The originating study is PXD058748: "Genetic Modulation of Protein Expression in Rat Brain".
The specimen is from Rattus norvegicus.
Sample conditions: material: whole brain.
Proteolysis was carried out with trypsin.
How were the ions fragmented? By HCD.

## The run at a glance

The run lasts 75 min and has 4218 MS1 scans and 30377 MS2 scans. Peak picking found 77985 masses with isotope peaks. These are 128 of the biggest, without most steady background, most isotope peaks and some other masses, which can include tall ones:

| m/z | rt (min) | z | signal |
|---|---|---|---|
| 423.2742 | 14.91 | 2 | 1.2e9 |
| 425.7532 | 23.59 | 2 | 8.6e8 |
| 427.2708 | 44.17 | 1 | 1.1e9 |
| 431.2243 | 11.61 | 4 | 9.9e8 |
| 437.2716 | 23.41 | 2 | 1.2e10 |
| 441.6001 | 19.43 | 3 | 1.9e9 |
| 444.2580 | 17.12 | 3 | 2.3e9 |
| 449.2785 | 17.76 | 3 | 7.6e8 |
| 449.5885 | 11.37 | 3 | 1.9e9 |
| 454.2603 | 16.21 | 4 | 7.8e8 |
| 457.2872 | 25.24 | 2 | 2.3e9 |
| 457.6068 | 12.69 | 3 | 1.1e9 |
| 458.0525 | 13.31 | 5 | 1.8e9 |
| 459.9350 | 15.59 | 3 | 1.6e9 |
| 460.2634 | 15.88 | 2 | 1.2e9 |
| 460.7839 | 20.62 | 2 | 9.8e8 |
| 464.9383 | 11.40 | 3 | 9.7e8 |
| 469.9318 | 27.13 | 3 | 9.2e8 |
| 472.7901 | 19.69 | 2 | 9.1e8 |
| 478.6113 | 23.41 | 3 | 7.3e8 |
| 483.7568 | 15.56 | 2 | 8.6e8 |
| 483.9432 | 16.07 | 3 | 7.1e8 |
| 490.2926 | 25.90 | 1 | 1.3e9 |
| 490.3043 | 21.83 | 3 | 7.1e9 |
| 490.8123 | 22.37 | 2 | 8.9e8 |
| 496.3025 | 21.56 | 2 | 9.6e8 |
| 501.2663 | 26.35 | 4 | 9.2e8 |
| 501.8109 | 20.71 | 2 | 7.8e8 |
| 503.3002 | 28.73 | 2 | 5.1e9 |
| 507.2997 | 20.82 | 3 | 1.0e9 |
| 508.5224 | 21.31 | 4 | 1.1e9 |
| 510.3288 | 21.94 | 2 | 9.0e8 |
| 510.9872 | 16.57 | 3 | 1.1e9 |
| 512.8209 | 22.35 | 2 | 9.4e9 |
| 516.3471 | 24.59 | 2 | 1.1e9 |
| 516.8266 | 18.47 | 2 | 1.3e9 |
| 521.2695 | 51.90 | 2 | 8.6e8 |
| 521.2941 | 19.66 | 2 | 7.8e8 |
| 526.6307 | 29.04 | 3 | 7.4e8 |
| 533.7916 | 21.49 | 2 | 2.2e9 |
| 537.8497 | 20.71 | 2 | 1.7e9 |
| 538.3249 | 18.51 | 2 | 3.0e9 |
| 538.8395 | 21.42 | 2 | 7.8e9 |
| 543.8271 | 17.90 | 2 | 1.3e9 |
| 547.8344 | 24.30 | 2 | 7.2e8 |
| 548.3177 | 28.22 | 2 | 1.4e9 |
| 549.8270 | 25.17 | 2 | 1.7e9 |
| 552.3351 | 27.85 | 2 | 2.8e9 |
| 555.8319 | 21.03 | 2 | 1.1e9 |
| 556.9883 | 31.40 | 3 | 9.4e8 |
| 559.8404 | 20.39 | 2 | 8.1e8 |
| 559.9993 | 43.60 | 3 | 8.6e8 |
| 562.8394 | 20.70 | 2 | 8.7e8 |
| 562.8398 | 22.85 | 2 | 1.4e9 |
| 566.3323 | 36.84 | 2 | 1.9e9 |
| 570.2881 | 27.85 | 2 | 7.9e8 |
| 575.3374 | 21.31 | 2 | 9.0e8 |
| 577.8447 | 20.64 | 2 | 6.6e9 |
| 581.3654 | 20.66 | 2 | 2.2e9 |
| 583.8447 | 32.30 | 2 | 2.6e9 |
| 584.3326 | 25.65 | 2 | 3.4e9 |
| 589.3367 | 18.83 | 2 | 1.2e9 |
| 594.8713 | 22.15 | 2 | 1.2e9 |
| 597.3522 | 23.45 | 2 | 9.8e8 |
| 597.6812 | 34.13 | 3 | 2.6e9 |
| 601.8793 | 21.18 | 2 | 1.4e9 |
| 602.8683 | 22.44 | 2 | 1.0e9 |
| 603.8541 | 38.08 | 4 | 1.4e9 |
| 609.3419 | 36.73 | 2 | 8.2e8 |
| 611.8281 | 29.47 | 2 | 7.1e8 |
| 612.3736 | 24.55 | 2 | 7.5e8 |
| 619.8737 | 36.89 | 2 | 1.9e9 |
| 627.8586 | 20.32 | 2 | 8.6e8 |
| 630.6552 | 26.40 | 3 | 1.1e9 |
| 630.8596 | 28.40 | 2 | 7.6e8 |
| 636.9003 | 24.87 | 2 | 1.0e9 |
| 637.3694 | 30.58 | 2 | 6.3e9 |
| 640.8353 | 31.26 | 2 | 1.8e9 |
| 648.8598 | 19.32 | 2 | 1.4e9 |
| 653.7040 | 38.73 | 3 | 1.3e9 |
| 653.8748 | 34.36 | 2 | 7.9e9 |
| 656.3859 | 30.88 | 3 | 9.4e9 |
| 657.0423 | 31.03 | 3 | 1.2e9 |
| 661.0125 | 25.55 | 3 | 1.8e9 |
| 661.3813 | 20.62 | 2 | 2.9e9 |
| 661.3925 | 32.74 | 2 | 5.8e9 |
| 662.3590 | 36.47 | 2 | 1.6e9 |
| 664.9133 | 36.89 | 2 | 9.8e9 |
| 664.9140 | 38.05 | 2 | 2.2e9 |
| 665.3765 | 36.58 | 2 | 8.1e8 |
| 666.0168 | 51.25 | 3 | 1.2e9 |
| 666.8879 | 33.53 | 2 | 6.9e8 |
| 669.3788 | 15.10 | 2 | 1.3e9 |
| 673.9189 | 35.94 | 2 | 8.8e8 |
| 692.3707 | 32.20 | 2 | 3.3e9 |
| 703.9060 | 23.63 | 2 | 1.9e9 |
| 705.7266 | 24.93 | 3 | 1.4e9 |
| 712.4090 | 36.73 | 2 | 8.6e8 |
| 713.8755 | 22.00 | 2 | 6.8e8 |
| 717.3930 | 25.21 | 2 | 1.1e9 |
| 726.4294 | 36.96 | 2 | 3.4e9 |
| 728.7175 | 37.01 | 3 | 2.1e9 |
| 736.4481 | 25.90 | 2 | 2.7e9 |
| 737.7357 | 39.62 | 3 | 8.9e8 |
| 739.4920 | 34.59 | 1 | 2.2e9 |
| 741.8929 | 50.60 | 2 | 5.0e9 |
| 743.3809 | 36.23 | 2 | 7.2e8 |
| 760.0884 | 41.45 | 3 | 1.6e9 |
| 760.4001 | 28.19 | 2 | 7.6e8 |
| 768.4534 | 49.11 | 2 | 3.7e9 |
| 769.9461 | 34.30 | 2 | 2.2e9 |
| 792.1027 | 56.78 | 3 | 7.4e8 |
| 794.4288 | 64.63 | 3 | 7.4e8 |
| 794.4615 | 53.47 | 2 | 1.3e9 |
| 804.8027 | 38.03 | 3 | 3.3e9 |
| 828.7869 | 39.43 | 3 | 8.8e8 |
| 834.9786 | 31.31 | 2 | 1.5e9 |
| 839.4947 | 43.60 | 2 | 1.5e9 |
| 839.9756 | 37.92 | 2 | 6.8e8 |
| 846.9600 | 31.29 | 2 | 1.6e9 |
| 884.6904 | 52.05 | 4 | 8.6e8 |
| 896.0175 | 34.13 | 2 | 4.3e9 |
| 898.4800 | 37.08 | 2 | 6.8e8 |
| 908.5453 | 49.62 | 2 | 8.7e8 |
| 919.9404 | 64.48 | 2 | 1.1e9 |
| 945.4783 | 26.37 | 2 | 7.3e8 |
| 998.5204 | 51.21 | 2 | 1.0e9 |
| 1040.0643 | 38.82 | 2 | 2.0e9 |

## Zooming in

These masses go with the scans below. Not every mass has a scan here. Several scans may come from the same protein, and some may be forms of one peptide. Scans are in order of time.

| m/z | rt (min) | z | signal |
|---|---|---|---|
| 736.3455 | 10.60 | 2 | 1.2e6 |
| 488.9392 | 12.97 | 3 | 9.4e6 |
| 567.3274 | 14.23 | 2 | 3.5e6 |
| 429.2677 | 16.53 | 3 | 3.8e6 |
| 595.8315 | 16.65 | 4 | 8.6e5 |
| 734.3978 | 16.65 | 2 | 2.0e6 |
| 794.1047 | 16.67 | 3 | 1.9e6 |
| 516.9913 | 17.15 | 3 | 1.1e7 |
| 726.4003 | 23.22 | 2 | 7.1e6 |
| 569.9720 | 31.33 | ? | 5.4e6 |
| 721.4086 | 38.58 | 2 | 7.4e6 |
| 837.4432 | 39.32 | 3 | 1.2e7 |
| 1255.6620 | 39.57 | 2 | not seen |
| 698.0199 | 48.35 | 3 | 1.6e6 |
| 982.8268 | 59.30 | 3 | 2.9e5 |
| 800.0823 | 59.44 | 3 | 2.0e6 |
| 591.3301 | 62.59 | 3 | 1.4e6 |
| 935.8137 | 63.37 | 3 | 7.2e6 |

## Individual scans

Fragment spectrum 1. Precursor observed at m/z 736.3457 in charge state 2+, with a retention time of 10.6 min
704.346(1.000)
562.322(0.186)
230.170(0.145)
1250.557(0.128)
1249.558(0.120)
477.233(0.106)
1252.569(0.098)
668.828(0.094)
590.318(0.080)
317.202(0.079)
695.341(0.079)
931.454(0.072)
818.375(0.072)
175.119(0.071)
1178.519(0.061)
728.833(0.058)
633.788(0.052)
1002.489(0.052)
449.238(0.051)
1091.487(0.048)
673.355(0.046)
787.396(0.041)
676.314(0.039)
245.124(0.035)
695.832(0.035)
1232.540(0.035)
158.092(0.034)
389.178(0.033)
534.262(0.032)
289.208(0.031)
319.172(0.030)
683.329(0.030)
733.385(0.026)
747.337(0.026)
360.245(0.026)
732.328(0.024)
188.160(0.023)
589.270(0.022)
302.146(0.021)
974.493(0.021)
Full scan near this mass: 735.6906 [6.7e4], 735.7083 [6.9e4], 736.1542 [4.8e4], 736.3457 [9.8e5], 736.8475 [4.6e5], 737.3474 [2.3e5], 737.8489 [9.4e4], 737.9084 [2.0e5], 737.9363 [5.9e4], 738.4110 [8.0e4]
What each peak is: 158.09 (y1-NH3), 175.12 (y1), 230.17 (cleaved tag), 245.12 (y2-NH3), 289.21 (a1), 302.15 (y3-NH3), 317.20 (b1), 319.17 (y3), 389.18 (y4-NH3), 449.24 (a2), 477.23 (b2), 534.26 (y6), 562.32 (a3), 590.32 (b3), 673.36 (b4-CH4SO), 704.35 (p-CH4SO^2+), 787.40 (b5-CH4SO), 818.38 (y9-CH4SO), 931.45 (y10-CH4SO), 1002.49 (b8-CH4SO), 1091.49 (y11-CH4SO)
Putative peptide: (tmt)-SC(cam)IM(ox)NSGASGSR, high, 99%

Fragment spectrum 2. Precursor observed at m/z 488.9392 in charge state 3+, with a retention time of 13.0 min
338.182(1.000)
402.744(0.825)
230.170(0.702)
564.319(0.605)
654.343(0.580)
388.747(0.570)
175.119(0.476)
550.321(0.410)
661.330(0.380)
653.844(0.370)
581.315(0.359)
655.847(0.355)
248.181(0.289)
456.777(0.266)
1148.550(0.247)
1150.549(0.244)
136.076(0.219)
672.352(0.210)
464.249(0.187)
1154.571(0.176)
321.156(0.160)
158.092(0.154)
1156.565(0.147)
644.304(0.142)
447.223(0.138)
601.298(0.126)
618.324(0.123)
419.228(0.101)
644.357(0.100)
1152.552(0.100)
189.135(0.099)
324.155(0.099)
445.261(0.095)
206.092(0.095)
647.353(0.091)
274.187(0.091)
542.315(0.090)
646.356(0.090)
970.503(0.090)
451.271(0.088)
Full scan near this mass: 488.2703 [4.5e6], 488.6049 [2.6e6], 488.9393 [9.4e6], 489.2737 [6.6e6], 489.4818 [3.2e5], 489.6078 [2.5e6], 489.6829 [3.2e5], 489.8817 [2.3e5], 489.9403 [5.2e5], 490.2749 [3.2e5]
What each peak is: 136.08 (immonium Y), 158.09 (y1-NH3), 175.12 (y1), 230.17 (cleaved tag), 321.16 (y2-NH3), 324.16 (internal-PPE), 338.18 (y2), 402.74 (b3^2+), 419.23 (a2), 447.22 (b2), 451.27 (b4^2+), 564.32 (b6^2+), 644.30 (y5-NH3), 661.33 (y5)
Putative peptide: (tmt)-GC(cam)K(tmt)PPEYR, high, 99%

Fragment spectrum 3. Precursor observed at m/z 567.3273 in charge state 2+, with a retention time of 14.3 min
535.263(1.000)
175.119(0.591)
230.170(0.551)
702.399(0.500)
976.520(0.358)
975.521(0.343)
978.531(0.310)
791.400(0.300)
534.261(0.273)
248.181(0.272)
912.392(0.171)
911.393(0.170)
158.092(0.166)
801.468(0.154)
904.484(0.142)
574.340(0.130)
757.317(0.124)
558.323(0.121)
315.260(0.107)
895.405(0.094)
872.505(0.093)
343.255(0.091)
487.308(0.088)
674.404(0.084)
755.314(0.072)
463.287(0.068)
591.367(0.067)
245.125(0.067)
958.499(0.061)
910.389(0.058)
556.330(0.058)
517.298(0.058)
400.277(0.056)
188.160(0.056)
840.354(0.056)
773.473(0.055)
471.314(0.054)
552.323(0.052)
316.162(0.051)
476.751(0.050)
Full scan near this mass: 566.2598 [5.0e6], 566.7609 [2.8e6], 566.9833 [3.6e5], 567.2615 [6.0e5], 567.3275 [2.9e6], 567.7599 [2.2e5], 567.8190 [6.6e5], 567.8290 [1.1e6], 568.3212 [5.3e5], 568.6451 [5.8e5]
What each peak is: 158.09 (y1-NH3), 175.12 (y1), 230.17 (cleaved tag), 245.13 (y2-NH3), 315.26 (a1), 316.16 (y3-NH3), 343.26 (b1), 400.28 (b2), 487.31 (b3), 556.33 (b4-H2O), 558.32 (p-H2O^2+), 574.34 (b4), 674.40 (a5), 702.40 (b5), 773.47 (a6), 791.40 (y8), 801.47 (b6), 872.51 (b7)
Putative peptide: (tmt)-LGSSQVASR, high, 99%

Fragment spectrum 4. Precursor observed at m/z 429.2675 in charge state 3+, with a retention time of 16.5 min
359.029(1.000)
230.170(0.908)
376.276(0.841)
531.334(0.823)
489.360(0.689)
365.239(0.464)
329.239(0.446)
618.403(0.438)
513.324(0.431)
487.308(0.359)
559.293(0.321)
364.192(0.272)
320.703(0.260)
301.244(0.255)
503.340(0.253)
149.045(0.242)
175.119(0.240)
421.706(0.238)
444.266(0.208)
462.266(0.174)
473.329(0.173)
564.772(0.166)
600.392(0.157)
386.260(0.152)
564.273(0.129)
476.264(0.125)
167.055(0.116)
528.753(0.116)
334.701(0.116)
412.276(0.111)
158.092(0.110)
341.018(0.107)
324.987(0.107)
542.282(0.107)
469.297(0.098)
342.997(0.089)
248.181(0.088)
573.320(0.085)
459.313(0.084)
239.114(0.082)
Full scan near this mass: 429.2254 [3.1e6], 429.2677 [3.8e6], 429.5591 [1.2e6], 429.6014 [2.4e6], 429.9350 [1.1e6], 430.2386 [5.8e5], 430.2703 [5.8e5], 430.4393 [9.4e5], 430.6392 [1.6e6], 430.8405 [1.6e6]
What each peak is: 230.17 (cleaved tag), 239.11 (internal-TH), 301.24 (a1), 329.24 (b1), 334.70 (b4^2+), 376.28 (y1), 412.28 (b2-H2O), 489.36 (y2), 503.34 (a3), 513.32 (b3-H2O), 531.33 (b3), 600.39 (y3-H2O), 618.40 (y3)
Putative peptide: (tmt)-VTTHELK(tmt), high, 99%

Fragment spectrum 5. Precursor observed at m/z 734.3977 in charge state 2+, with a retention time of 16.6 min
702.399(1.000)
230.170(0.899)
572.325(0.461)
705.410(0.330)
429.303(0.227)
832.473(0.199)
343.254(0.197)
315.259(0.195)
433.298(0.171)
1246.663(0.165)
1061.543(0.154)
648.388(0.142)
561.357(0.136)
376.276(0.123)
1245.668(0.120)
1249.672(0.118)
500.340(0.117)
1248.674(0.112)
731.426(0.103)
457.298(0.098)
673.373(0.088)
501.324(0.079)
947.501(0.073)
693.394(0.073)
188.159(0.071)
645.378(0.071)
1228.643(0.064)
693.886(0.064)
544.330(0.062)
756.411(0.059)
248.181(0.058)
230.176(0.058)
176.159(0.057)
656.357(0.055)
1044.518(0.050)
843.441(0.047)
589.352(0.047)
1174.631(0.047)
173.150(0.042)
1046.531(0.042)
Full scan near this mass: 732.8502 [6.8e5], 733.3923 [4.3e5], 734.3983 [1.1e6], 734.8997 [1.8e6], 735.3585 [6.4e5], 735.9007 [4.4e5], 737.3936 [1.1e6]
What each peak is: 230.17 (cleaved tag), 315.26 (a1), 343.25 (b1), 376.28 (y1), 429.30 (a2), 433.30 (y2), 457.30 (b2), 544.33 (a3), 561.36 (y3), 572.33 (b3), 645.38 (a4), 648.39 (y4), 673.37 (b4), 702.40 (p-CH4SO^2+), 731.43 (y5-CH4SO), 756.41 (b5-CH4SO), 832.47 (y6-CH4SO), 843.44 (b6-CH4SO), 947.50 (y7-CH4SO), 1061.54 (y8-CH4SO)
Putative peptide: (tmt)-LNDTM(ox)SQGK(tmt), high, 99%

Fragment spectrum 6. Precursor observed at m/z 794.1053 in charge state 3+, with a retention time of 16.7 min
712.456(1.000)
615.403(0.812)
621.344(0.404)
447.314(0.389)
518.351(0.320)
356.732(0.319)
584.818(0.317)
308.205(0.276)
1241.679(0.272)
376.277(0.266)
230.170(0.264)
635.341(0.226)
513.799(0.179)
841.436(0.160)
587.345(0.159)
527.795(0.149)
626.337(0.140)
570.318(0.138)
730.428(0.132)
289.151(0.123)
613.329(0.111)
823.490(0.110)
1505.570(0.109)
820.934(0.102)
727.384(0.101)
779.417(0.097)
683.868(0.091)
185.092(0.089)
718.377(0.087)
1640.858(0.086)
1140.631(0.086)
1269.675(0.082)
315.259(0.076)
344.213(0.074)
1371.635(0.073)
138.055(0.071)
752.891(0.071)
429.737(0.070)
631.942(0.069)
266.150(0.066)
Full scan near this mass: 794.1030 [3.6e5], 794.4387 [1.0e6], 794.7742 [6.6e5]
What each peak is: 185.09 (internal-PS), 230.17 (cleaved tag), 266.15 (internal-PPA), 308.21 (y4^2+), 344.21 (b1), 356.73 (y5^2+), 376.28 (y1), 429.74 (b6^2+), 447.31 (y2), 518.35 (y3), 527.80 (b8^2+), 570.32 (b3-NH3), 584.82 (b9^2+), 587.35 (b3), 615.40 (y4), 626.34 (b10-H2O^2+), 635.34 (b10^2+), 683.87 (b11^2+), 712.46 (y5), 718.38 (b12-H2O^2+), 727.38 (b12^2+), 823.49 (y6-NH3), 841.44 (b6-NH3), 1241.68 (a10), 1269.68 (b10)
Putative peptide: (tmt)-NSRPSSPVNTPSSQPPAAK(tmt), high, 99%

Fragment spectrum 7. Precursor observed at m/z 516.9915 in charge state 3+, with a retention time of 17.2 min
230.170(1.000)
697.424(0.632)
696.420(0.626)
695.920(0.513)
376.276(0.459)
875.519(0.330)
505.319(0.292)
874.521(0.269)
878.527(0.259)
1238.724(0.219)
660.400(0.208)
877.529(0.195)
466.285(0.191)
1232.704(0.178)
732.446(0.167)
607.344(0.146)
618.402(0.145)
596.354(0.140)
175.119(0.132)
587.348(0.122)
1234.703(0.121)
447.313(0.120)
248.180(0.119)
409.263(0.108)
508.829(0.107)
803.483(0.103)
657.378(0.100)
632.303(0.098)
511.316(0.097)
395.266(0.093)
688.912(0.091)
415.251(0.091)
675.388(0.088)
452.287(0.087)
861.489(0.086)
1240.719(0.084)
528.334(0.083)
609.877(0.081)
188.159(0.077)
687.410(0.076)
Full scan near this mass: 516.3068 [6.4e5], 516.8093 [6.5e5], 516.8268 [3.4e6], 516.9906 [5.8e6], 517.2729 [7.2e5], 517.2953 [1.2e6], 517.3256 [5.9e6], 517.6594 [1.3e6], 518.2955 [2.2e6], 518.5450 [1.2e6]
What each peak is: 230.17 (cleaved tag), 376.28 (y1), 409.26 (b3^2+), 466.29 (b4^2+), 505.32 (y2), 511.32 (p-NH3^3+), 587.35 (b6^2+), 609.88 (y6^2+), 618.40 (y3), 732.45 (y4), 861.49 (y5)
Putative peptide: (tmt)-TK(tmt)ENLEK(tmt), low, 60%; or (tmt)-TK(tmt)ENIEK(tmt), low, 40%
The I/L forms fit the peaks equally well.

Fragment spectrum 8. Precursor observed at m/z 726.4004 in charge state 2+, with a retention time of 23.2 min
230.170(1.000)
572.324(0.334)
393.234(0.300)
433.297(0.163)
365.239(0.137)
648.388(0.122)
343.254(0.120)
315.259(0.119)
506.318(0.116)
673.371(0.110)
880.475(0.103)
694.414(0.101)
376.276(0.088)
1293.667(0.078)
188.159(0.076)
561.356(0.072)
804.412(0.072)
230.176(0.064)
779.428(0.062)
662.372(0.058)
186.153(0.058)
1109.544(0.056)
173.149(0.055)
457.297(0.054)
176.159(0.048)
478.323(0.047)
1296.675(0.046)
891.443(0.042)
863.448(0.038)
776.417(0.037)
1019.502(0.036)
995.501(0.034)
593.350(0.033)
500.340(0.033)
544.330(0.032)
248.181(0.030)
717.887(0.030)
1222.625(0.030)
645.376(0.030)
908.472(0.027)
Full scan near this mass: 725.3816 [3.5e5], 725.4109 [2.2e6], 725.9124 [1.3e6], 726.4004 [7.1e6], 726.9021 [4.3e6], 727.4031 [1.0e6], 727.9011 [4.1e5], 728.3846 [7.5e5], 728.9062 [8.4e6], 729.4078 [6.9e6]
Against scan 5, the neutral mass is about 15.99 Da lighter. Recurring here: scan 5's b1, b2, b3, b4, y1, y2, y3 and y4.
What each peak is: 230.17 (cleaved tag), 315.26 (a1), 343.25 (b1), 376.28 (y1), 433.30 (y2), 457.30 (b2), 544.33 (a3), 561.36 (y3), 572.32 (b3), 645.38 (a4), 648.39 (y4), 673.37 (b4), 717.89 (p-NH3^2+), 776.42 (a5), 779.43 (y5), 804.41 (b5), 863.45 (y6-NH3), 880.48 (y6), 891.44 (b6), 995.50 (y7), 1019.50 (b7), 1109.54 (y8)
Putative peptide: (tmt)-LNDTMSQGK(tmt), high, 99%

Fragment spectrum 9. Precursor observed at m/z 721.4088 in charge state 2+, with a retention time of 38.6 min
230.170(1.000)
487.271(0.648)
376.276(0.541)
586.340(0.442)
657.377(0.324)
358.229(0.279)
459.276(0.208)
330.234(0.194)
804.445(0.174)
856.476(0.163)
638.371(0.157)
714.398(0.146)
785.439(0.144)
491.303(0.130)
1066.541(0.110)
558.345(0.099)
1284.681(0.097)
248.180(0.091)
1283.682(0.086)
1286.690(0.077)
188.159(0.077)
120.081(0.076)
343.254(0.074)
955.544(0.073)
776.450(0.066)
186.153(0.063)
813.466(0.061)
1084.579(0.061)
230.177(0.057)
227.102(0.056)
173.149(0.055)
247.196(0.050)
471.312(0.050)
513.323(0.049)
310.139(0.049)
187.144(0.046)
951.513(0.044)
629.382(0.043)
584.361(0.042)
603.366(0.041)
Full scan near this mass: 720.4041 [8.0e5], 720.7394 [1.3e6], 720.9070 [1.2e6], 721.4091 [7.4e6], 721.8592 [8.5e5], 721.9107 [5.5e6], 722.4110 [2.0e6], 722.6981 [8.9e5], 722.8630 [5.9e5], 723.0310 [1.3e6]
What each peak is: 120.08 (immonium F), 230.17 (cleaved tag), 330.23 (a1), 358.23 (b1), 376.28 (y1), 459.28 (a2), 487.27 (b2), 491.30 (y2), 558.35 (a3), 586.34 (b3), 629.38 (a4), 638.37 (y3), 657.38 (b4), 776.45 (a5), 785.44 (y4), 804.45 (b5), 856.48 (y5), 951.51 (b6), 955.54 (y6), 1066.54 (b7), 1084.58 (y7)
Putative peptide: (tmt)-QEVAFFDK(tmt), high, 99%

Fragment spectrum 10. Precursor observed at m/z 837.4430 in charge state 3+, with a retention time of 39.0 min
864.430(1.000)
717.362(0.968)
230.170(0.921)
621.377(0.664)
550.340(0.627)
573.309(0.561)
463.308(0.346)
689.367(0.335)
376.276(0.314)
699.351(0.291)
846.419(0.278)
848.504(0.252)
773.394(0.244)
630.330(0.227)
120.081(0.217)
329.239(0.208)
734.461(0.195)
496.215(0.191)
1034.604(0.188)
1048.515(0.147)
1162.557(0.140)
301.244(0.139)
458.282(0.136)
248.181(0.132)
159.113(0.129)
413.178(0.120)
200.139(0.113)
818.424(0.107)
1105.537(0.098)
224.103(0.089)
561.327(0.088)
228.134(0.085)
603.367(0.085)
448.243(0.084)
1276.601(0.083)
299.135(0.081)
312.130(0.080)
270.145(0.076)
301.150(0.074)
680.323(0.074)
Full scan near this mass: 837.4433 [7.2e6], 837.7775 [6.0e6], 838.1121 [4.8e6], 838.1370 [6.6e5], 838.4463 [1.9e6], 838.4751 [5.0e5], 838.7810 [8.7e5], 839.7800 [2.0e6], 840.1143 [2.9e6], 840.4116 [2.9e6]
What each peak is: 120.08 (immonium F), 200.14 (internal-NL-CO), 228.13 (internal-NL), 230.17 (cleaved tag), 299.14 (internal-PSGG), 301.15 (internal-SVN), 301.24 (a1), 329.24 (b1), 376.28 (y1), 413.18 (internal-PSGGN), 458.28 (b2), 463.31 (y2), 550.34 (y3), 573.31 (b3), 603.37 (y4-H2O), 621.38 (y4), 630.33 (b4), 689.37 (a5), 699.35 (b5-H2O), 717.36 (b5), 734.46 (y5), 846.42 (b6-H2O), 848.50 (y6), 864.43 (b6), 1034.60 (y8), 1048.52 (b8), 1105.54 (b9), 1162.56 (b10), 1276.60 (b11)
Putative peptide: (tmt)-VEDGSFPSGGNTVSVNLASSK(tmt), high, 99%

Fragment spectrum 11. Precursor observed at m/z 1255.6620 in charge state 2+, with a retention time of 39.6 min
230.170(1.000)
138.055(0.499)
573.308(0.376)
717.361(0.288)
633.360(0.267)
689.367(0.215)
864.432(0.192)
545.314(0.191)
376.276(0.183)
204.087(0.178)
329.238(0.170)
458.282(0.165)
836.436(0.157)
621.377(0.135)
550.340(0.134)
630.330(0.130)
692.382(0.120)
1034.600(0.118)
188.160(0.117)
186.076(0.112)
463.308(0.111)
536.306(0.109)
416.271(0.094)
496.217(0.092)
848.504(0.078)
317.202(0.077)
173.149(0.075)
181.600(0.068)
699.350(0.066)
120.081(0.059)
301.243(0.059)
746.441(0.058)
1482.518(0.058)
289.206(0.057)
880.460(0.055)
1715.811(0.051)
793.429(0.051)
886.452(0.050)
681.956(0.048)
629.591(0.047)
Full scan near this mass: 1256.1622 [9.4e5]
Same neutral mass as scan 10, in a different charge state. The peaks in common include that scan's b5, b6, y1, y2, y3, y4, y6 and y8.
What each peak is: 120.08 (immonium F), 230.17 (cleaved tag), 301.24 (a1), 329.24 (b1), 376.28 (y1), 458.28 (b2), 463.31 (y2), 545.31 (a3), 550.34 (y3), 573.31 (b3), 621.38 (y4), 630.33 (b4), 689.37 (a5), 699.35 (b5-H2O), 717.36 (b5), 836.44 (a6), 848.50 (y6), 864.43 (b6), 1034.60 (y8)
Putative peptide: (tmt)-VEDGSFPSGGNTVSVNLASSK(tmt), high, 99%

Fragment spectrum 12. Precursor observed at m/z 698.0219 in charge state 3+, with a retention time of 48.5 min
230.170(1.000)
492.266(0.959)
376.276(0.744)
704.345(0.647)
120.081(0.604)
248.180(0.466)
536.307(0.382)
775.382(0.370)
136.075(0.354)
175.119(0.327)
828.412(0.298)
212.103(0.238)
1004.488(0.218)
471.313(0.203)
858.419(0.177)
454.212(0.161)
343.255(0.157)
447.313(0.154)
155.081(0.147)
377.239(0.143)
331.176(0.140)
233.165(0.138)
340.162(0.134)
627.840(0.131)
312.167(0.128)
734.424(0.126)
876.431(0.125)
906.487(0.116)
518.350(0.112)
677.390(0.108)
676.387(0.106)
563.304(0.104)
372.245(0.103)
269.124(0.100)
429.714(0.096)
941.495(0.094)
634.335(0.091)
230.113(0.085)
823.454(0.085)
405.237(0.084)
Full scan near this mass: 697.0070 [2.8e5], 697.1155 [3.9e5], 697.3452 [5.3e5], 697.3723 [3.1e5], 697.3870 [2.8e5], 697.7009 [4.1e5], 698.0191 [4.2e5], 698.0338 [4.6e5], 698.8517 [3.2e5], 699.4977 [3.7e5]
What each peak is: 120.08 (immonium F), 136.08 (immonium Y), 212.10 (internal-TQ-H2O), 230.11 (internal-TQ), 230.17 (cleaved tag), 376.28 (y1), 377.24 (b1), 492.27 (b2), 536.31 (y2), 704.35 (b4), 775.38 (b5), 828.41 (y4), 858.42 (y12^2+), 876.43 (b6), 941.50 (y5), 1004.49 (b7)
Putative peptide: (tmt)-FDPDATQFIEYC(cam)K(tmt), high, 99%

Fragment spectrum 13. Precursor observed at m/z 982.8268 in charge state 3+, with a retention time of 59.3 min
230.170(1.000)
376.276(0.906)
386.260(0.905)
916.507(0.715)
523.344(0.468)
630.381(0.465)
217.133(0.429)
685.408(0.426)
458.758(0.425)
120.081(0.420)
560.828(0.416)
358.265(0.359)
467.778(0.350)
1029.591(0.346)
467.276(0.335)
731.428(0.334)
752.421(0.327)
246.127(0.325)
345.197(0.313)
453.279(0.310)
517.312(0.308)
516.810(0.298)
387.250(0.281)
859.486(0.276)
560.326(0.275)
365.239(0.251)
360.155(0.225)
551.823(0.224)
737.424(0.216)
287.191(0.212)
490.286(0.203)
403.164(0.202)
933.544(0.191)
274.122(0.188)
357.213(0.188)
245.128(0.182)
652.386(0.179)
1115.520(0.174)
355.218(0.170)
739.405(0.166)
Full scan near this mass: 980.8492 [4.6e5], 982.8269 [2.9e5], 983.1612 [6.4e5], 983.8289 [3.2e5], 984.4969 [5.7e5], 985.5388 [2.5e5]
What each peak is: 120.08 (immonium F), 217.13 (internal-PF-CO), 230.17 (cleaved tag), 245.13 (internal-PF), 246.13 (internal-IC(cam)-CO), 274.12 (internal-IC(cam)), 287.19 (b1), 358.27 (a2), 376.28 (y1), 386.26 (b2), 403.16 (internal-C(cam)LE), 523.34 (y2), 630.38 (b4), 652.39 (y3), 731.43 (b5), 859.49 (b6), 916.51 (b7), 1029.59 (b8), 1115.52 (y7)
Putative peptide: (tmt)-GVPFTQGIC(cam)LELSEASSC(cam)EEFK(tmt), high, 99%

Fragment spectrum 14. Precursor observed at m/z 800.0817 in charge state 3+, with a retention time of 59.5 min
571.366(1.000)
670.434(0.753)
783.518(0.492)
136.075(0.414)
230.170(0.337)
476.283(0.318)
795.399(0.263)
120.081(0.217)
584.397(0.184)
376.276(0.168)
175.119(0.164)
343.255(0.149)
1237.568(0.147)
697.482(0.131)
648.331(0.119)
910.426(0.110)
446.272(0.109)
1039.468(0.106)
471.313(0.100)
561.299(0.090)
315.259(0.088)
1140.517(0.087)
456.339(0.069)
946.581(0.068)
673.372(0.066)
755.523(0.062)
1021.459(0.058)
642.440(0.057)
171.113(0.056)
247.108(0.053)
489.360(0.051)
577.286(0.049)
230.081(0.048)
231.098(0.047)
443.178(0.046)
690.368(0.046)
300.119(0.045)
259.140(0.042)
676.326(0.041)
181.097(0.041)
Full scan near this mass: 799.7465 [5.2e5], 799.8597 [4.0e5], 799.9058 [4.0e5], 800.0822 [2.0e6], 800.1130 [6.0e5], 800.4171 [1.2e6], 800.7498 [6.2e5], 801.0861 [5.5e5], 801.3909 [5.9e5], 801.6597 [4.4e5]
What each peak is: 120.08 (immonium F), 136.08 (immonium Y), 175.12 (y1), 230.17 (cleaved tag), 231.10 (internal-TE), 259.14 (y2-NH3), 315.26 (a1), 343.26 (b1), 443.18 (internal-PTED), 456.34 (b2), 476.28 (y4), 571.37 (b3), 642.44 (a4), 648.33 (y6), 670.43 (b4), 755.52 (a5), 783.52 (b5), 795.40 (y7), 910.43 (y8), 946.58 (b6), 1021.46 (y9-H2O), 1039.47 (y9), 1140.52 (y10), 1237.57 (y11)
Putative peptide: (tmt)-IIDVIYTNPTEDFGDSLTR, high, 99%

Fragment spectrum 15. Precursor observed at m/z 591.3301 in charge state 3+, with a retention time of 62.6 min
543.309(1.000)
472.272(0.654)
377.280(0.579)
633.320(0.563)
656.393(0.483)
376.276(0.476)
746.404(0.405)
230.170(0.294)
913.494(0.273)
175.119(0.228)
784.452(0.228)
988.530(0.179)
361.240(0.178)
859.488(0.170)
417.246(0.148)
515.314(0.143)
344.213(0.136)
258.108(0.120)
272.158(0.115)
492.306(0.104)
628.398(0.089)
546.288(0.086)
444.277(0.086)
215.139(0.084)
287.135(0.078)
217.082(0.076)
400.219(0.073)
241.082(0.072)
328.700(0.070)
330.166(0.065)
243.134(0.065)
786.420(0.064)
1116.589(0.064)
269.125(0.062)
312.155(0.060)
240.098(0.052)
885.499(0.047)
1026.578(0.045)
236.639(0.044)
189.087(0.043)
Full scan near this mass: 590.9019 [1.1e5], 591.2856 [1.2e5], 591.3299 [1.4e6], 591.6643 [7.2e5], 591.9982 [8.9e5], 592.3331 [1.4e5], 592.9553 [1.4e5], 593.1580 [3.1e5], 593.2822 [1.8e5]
What each peak is: 175.12 (y1), 189.09 (internal-SE-CO), 215.14 (internal-EL-CO), 217.08 (internal-SE), 230.17 (cleaved tag), 240.10 (internal-QE-H2O), 243.13 (internal-EL), 258.11 (internal-QE), 287.14 (y2-NH3), 312.16 (internal-ISE-H2O), 330.17 (internal-ISE), 344.21 (b1), 400.22 (y3-NH3), 417.25 (y3), 444.28 (a2), 472.27 (b2), 515.31 (a3), 543.31 (b3), 546.29 (y4), 628.40 (a4), 633.32 (y5), 656.39 (b4), 746.40 (y6), 784.45 (b5), 859.49 (y7), 885.50 (a6), 913.49 (b6), 988.53 (y8), 1026.58 (b7), 1116.59 (y9)
Putative peptide: (tmt)-NQALQELISELER, high, 99%

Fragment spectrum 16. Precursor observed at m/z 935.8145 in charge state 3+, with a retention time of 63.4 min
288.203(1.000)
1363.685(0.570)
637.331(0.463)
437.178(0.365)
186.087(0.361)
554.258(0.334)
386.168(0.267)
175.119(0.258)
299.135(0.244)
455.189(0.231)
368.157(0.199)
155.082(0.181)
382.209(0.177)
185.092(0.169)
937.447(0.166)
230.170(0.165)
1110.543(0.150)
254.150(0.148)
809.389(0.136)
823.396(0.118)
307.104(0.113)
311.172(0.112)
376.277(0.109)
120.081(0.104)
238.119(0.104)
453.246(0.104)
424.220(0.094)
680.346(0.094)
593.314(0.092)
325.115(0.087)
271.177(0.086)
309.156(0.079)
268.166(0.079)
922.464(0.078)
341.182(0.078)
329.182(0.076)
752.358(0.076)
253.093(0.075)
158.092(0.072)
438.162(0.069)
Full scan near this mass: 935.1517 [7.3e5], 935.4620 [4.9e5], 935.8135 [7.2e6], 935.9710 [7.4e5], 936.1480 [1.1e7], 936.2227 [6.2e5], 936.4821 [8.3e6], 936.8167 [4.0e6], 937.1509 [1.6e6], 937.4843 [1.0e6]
What each peak is: 120.08 (immonium F), 155.08 (internal-PG), 158.09 (y1-NH3), 175.12 (y1), 185.09 (b2), 186.09 (internal-AN), 254.15 (internal-VPG), 271.18 (y2-NH3), 288.20 (y2), 299.14 (b3), 329.18 (internal-SVAA), 341.18 (internal-PGVS), 368.16 (b4-H2O), 386.17 (b4), 455.19 (b5-H2O), 554.26 (b6-H2O), 637.33 (y5), 752.36 (y6), 823.40 (y7), 922.46 (y8), 1110.54 (y10), 1363.69 (y13)
Putative peptide: (ac)-AANSSVVSVAAAATTVPGVSTVADFSDLR, fairly high, 90%

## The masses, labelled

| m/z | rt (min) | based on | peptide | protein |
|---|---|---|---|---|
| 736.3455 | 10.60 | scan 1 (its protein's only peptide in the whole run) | (tmt)-SC(cam)IM(ox)NSGASGSR | Adam9 (rests on one peptide) |
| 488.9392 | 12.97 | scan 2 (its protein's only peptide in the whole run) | (tmt)-GC(cam)K(tmt)PPEYR | Mfsd6 (rests on one peptide) |
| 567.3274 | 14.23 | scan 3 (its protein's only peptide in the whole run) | (tmt)-LGSSQVASR | Ints1 (rests on one peptide) |
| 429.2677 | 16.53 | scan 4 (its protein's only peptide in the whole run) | (tmt)-VTTHELK(tmt) | Wwp2 (rests on one peptide) |
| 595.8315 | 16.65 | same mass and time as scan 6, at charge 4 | (tmt)-NSRPSSPVNTPSSQPPAAK(tmt) | Enah |
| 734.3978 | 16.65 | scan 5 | (tmt)-LNDTM(ox)SQGK(tmt) | Ndufaf5 |
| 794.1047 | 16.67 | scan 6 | (tmt)-NSRPSSPVNTPSSQPPAAK(tmt) | Enah |
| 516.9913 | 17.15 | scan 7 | (tmt)-TK(tmt)ENLEK(tmt) (I or L uncertain) | Cavin1 |
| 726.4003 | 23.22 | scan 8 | (tmt)-LNDTMSQGK(tmt) | Ndufaf5 |
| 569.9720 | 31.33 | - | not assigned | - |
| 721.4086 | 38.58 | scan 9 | (tmt)-QEVAFFDK(tmt) | Abcb10 |
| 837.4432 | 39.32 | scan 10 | (tmt)-VEDGSFPSGGNTVSVNLASSK(tmt) | Enah |
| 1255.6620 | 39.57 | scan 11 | (tmt)-VEDGSFPSGGNTVSVNLASSK(tmt) | Enah |
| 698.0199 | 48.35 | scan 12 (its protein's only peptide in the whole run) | (tmt)-FDPDATQFIEYC(cam)K(tmt) | Scn8a (rests on one peptide) |
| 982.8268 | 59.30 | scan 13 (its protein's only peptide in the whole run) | (tmt)-GVPFTQGIC(cam)LELSEASSC(cam)EEFK(tmt) | Cd34 (rests on one peptide) |
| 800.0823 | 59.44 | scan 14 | (tmt)-IIDVIYTNPTEDFGDSLTR | Abcb10 |
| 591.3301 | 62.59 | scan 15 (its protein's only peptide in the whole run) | (tmt)-NQALQELISELER | Trim21 (rests on one peptide) |
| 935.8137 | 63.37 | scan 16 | (ac)-AANSSVVSVAAAATTVPGVSTVADFSDLR | Cdc23 |

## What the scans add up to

- Scans 6, 10 and 11: 2 peptides of ENAH, actin regulator (Enah, A0A8I6GMP8). These scans cover residues 356-374 and 644-664 of its 807 residues.
- Scans 9 and 14: 2 peptides of ATP-binding cassette sub-family B member 10, mitochondrial (Abcb10, Q5FVL8). These scans cover residues 160-178 and 223-230 of its 715 residues.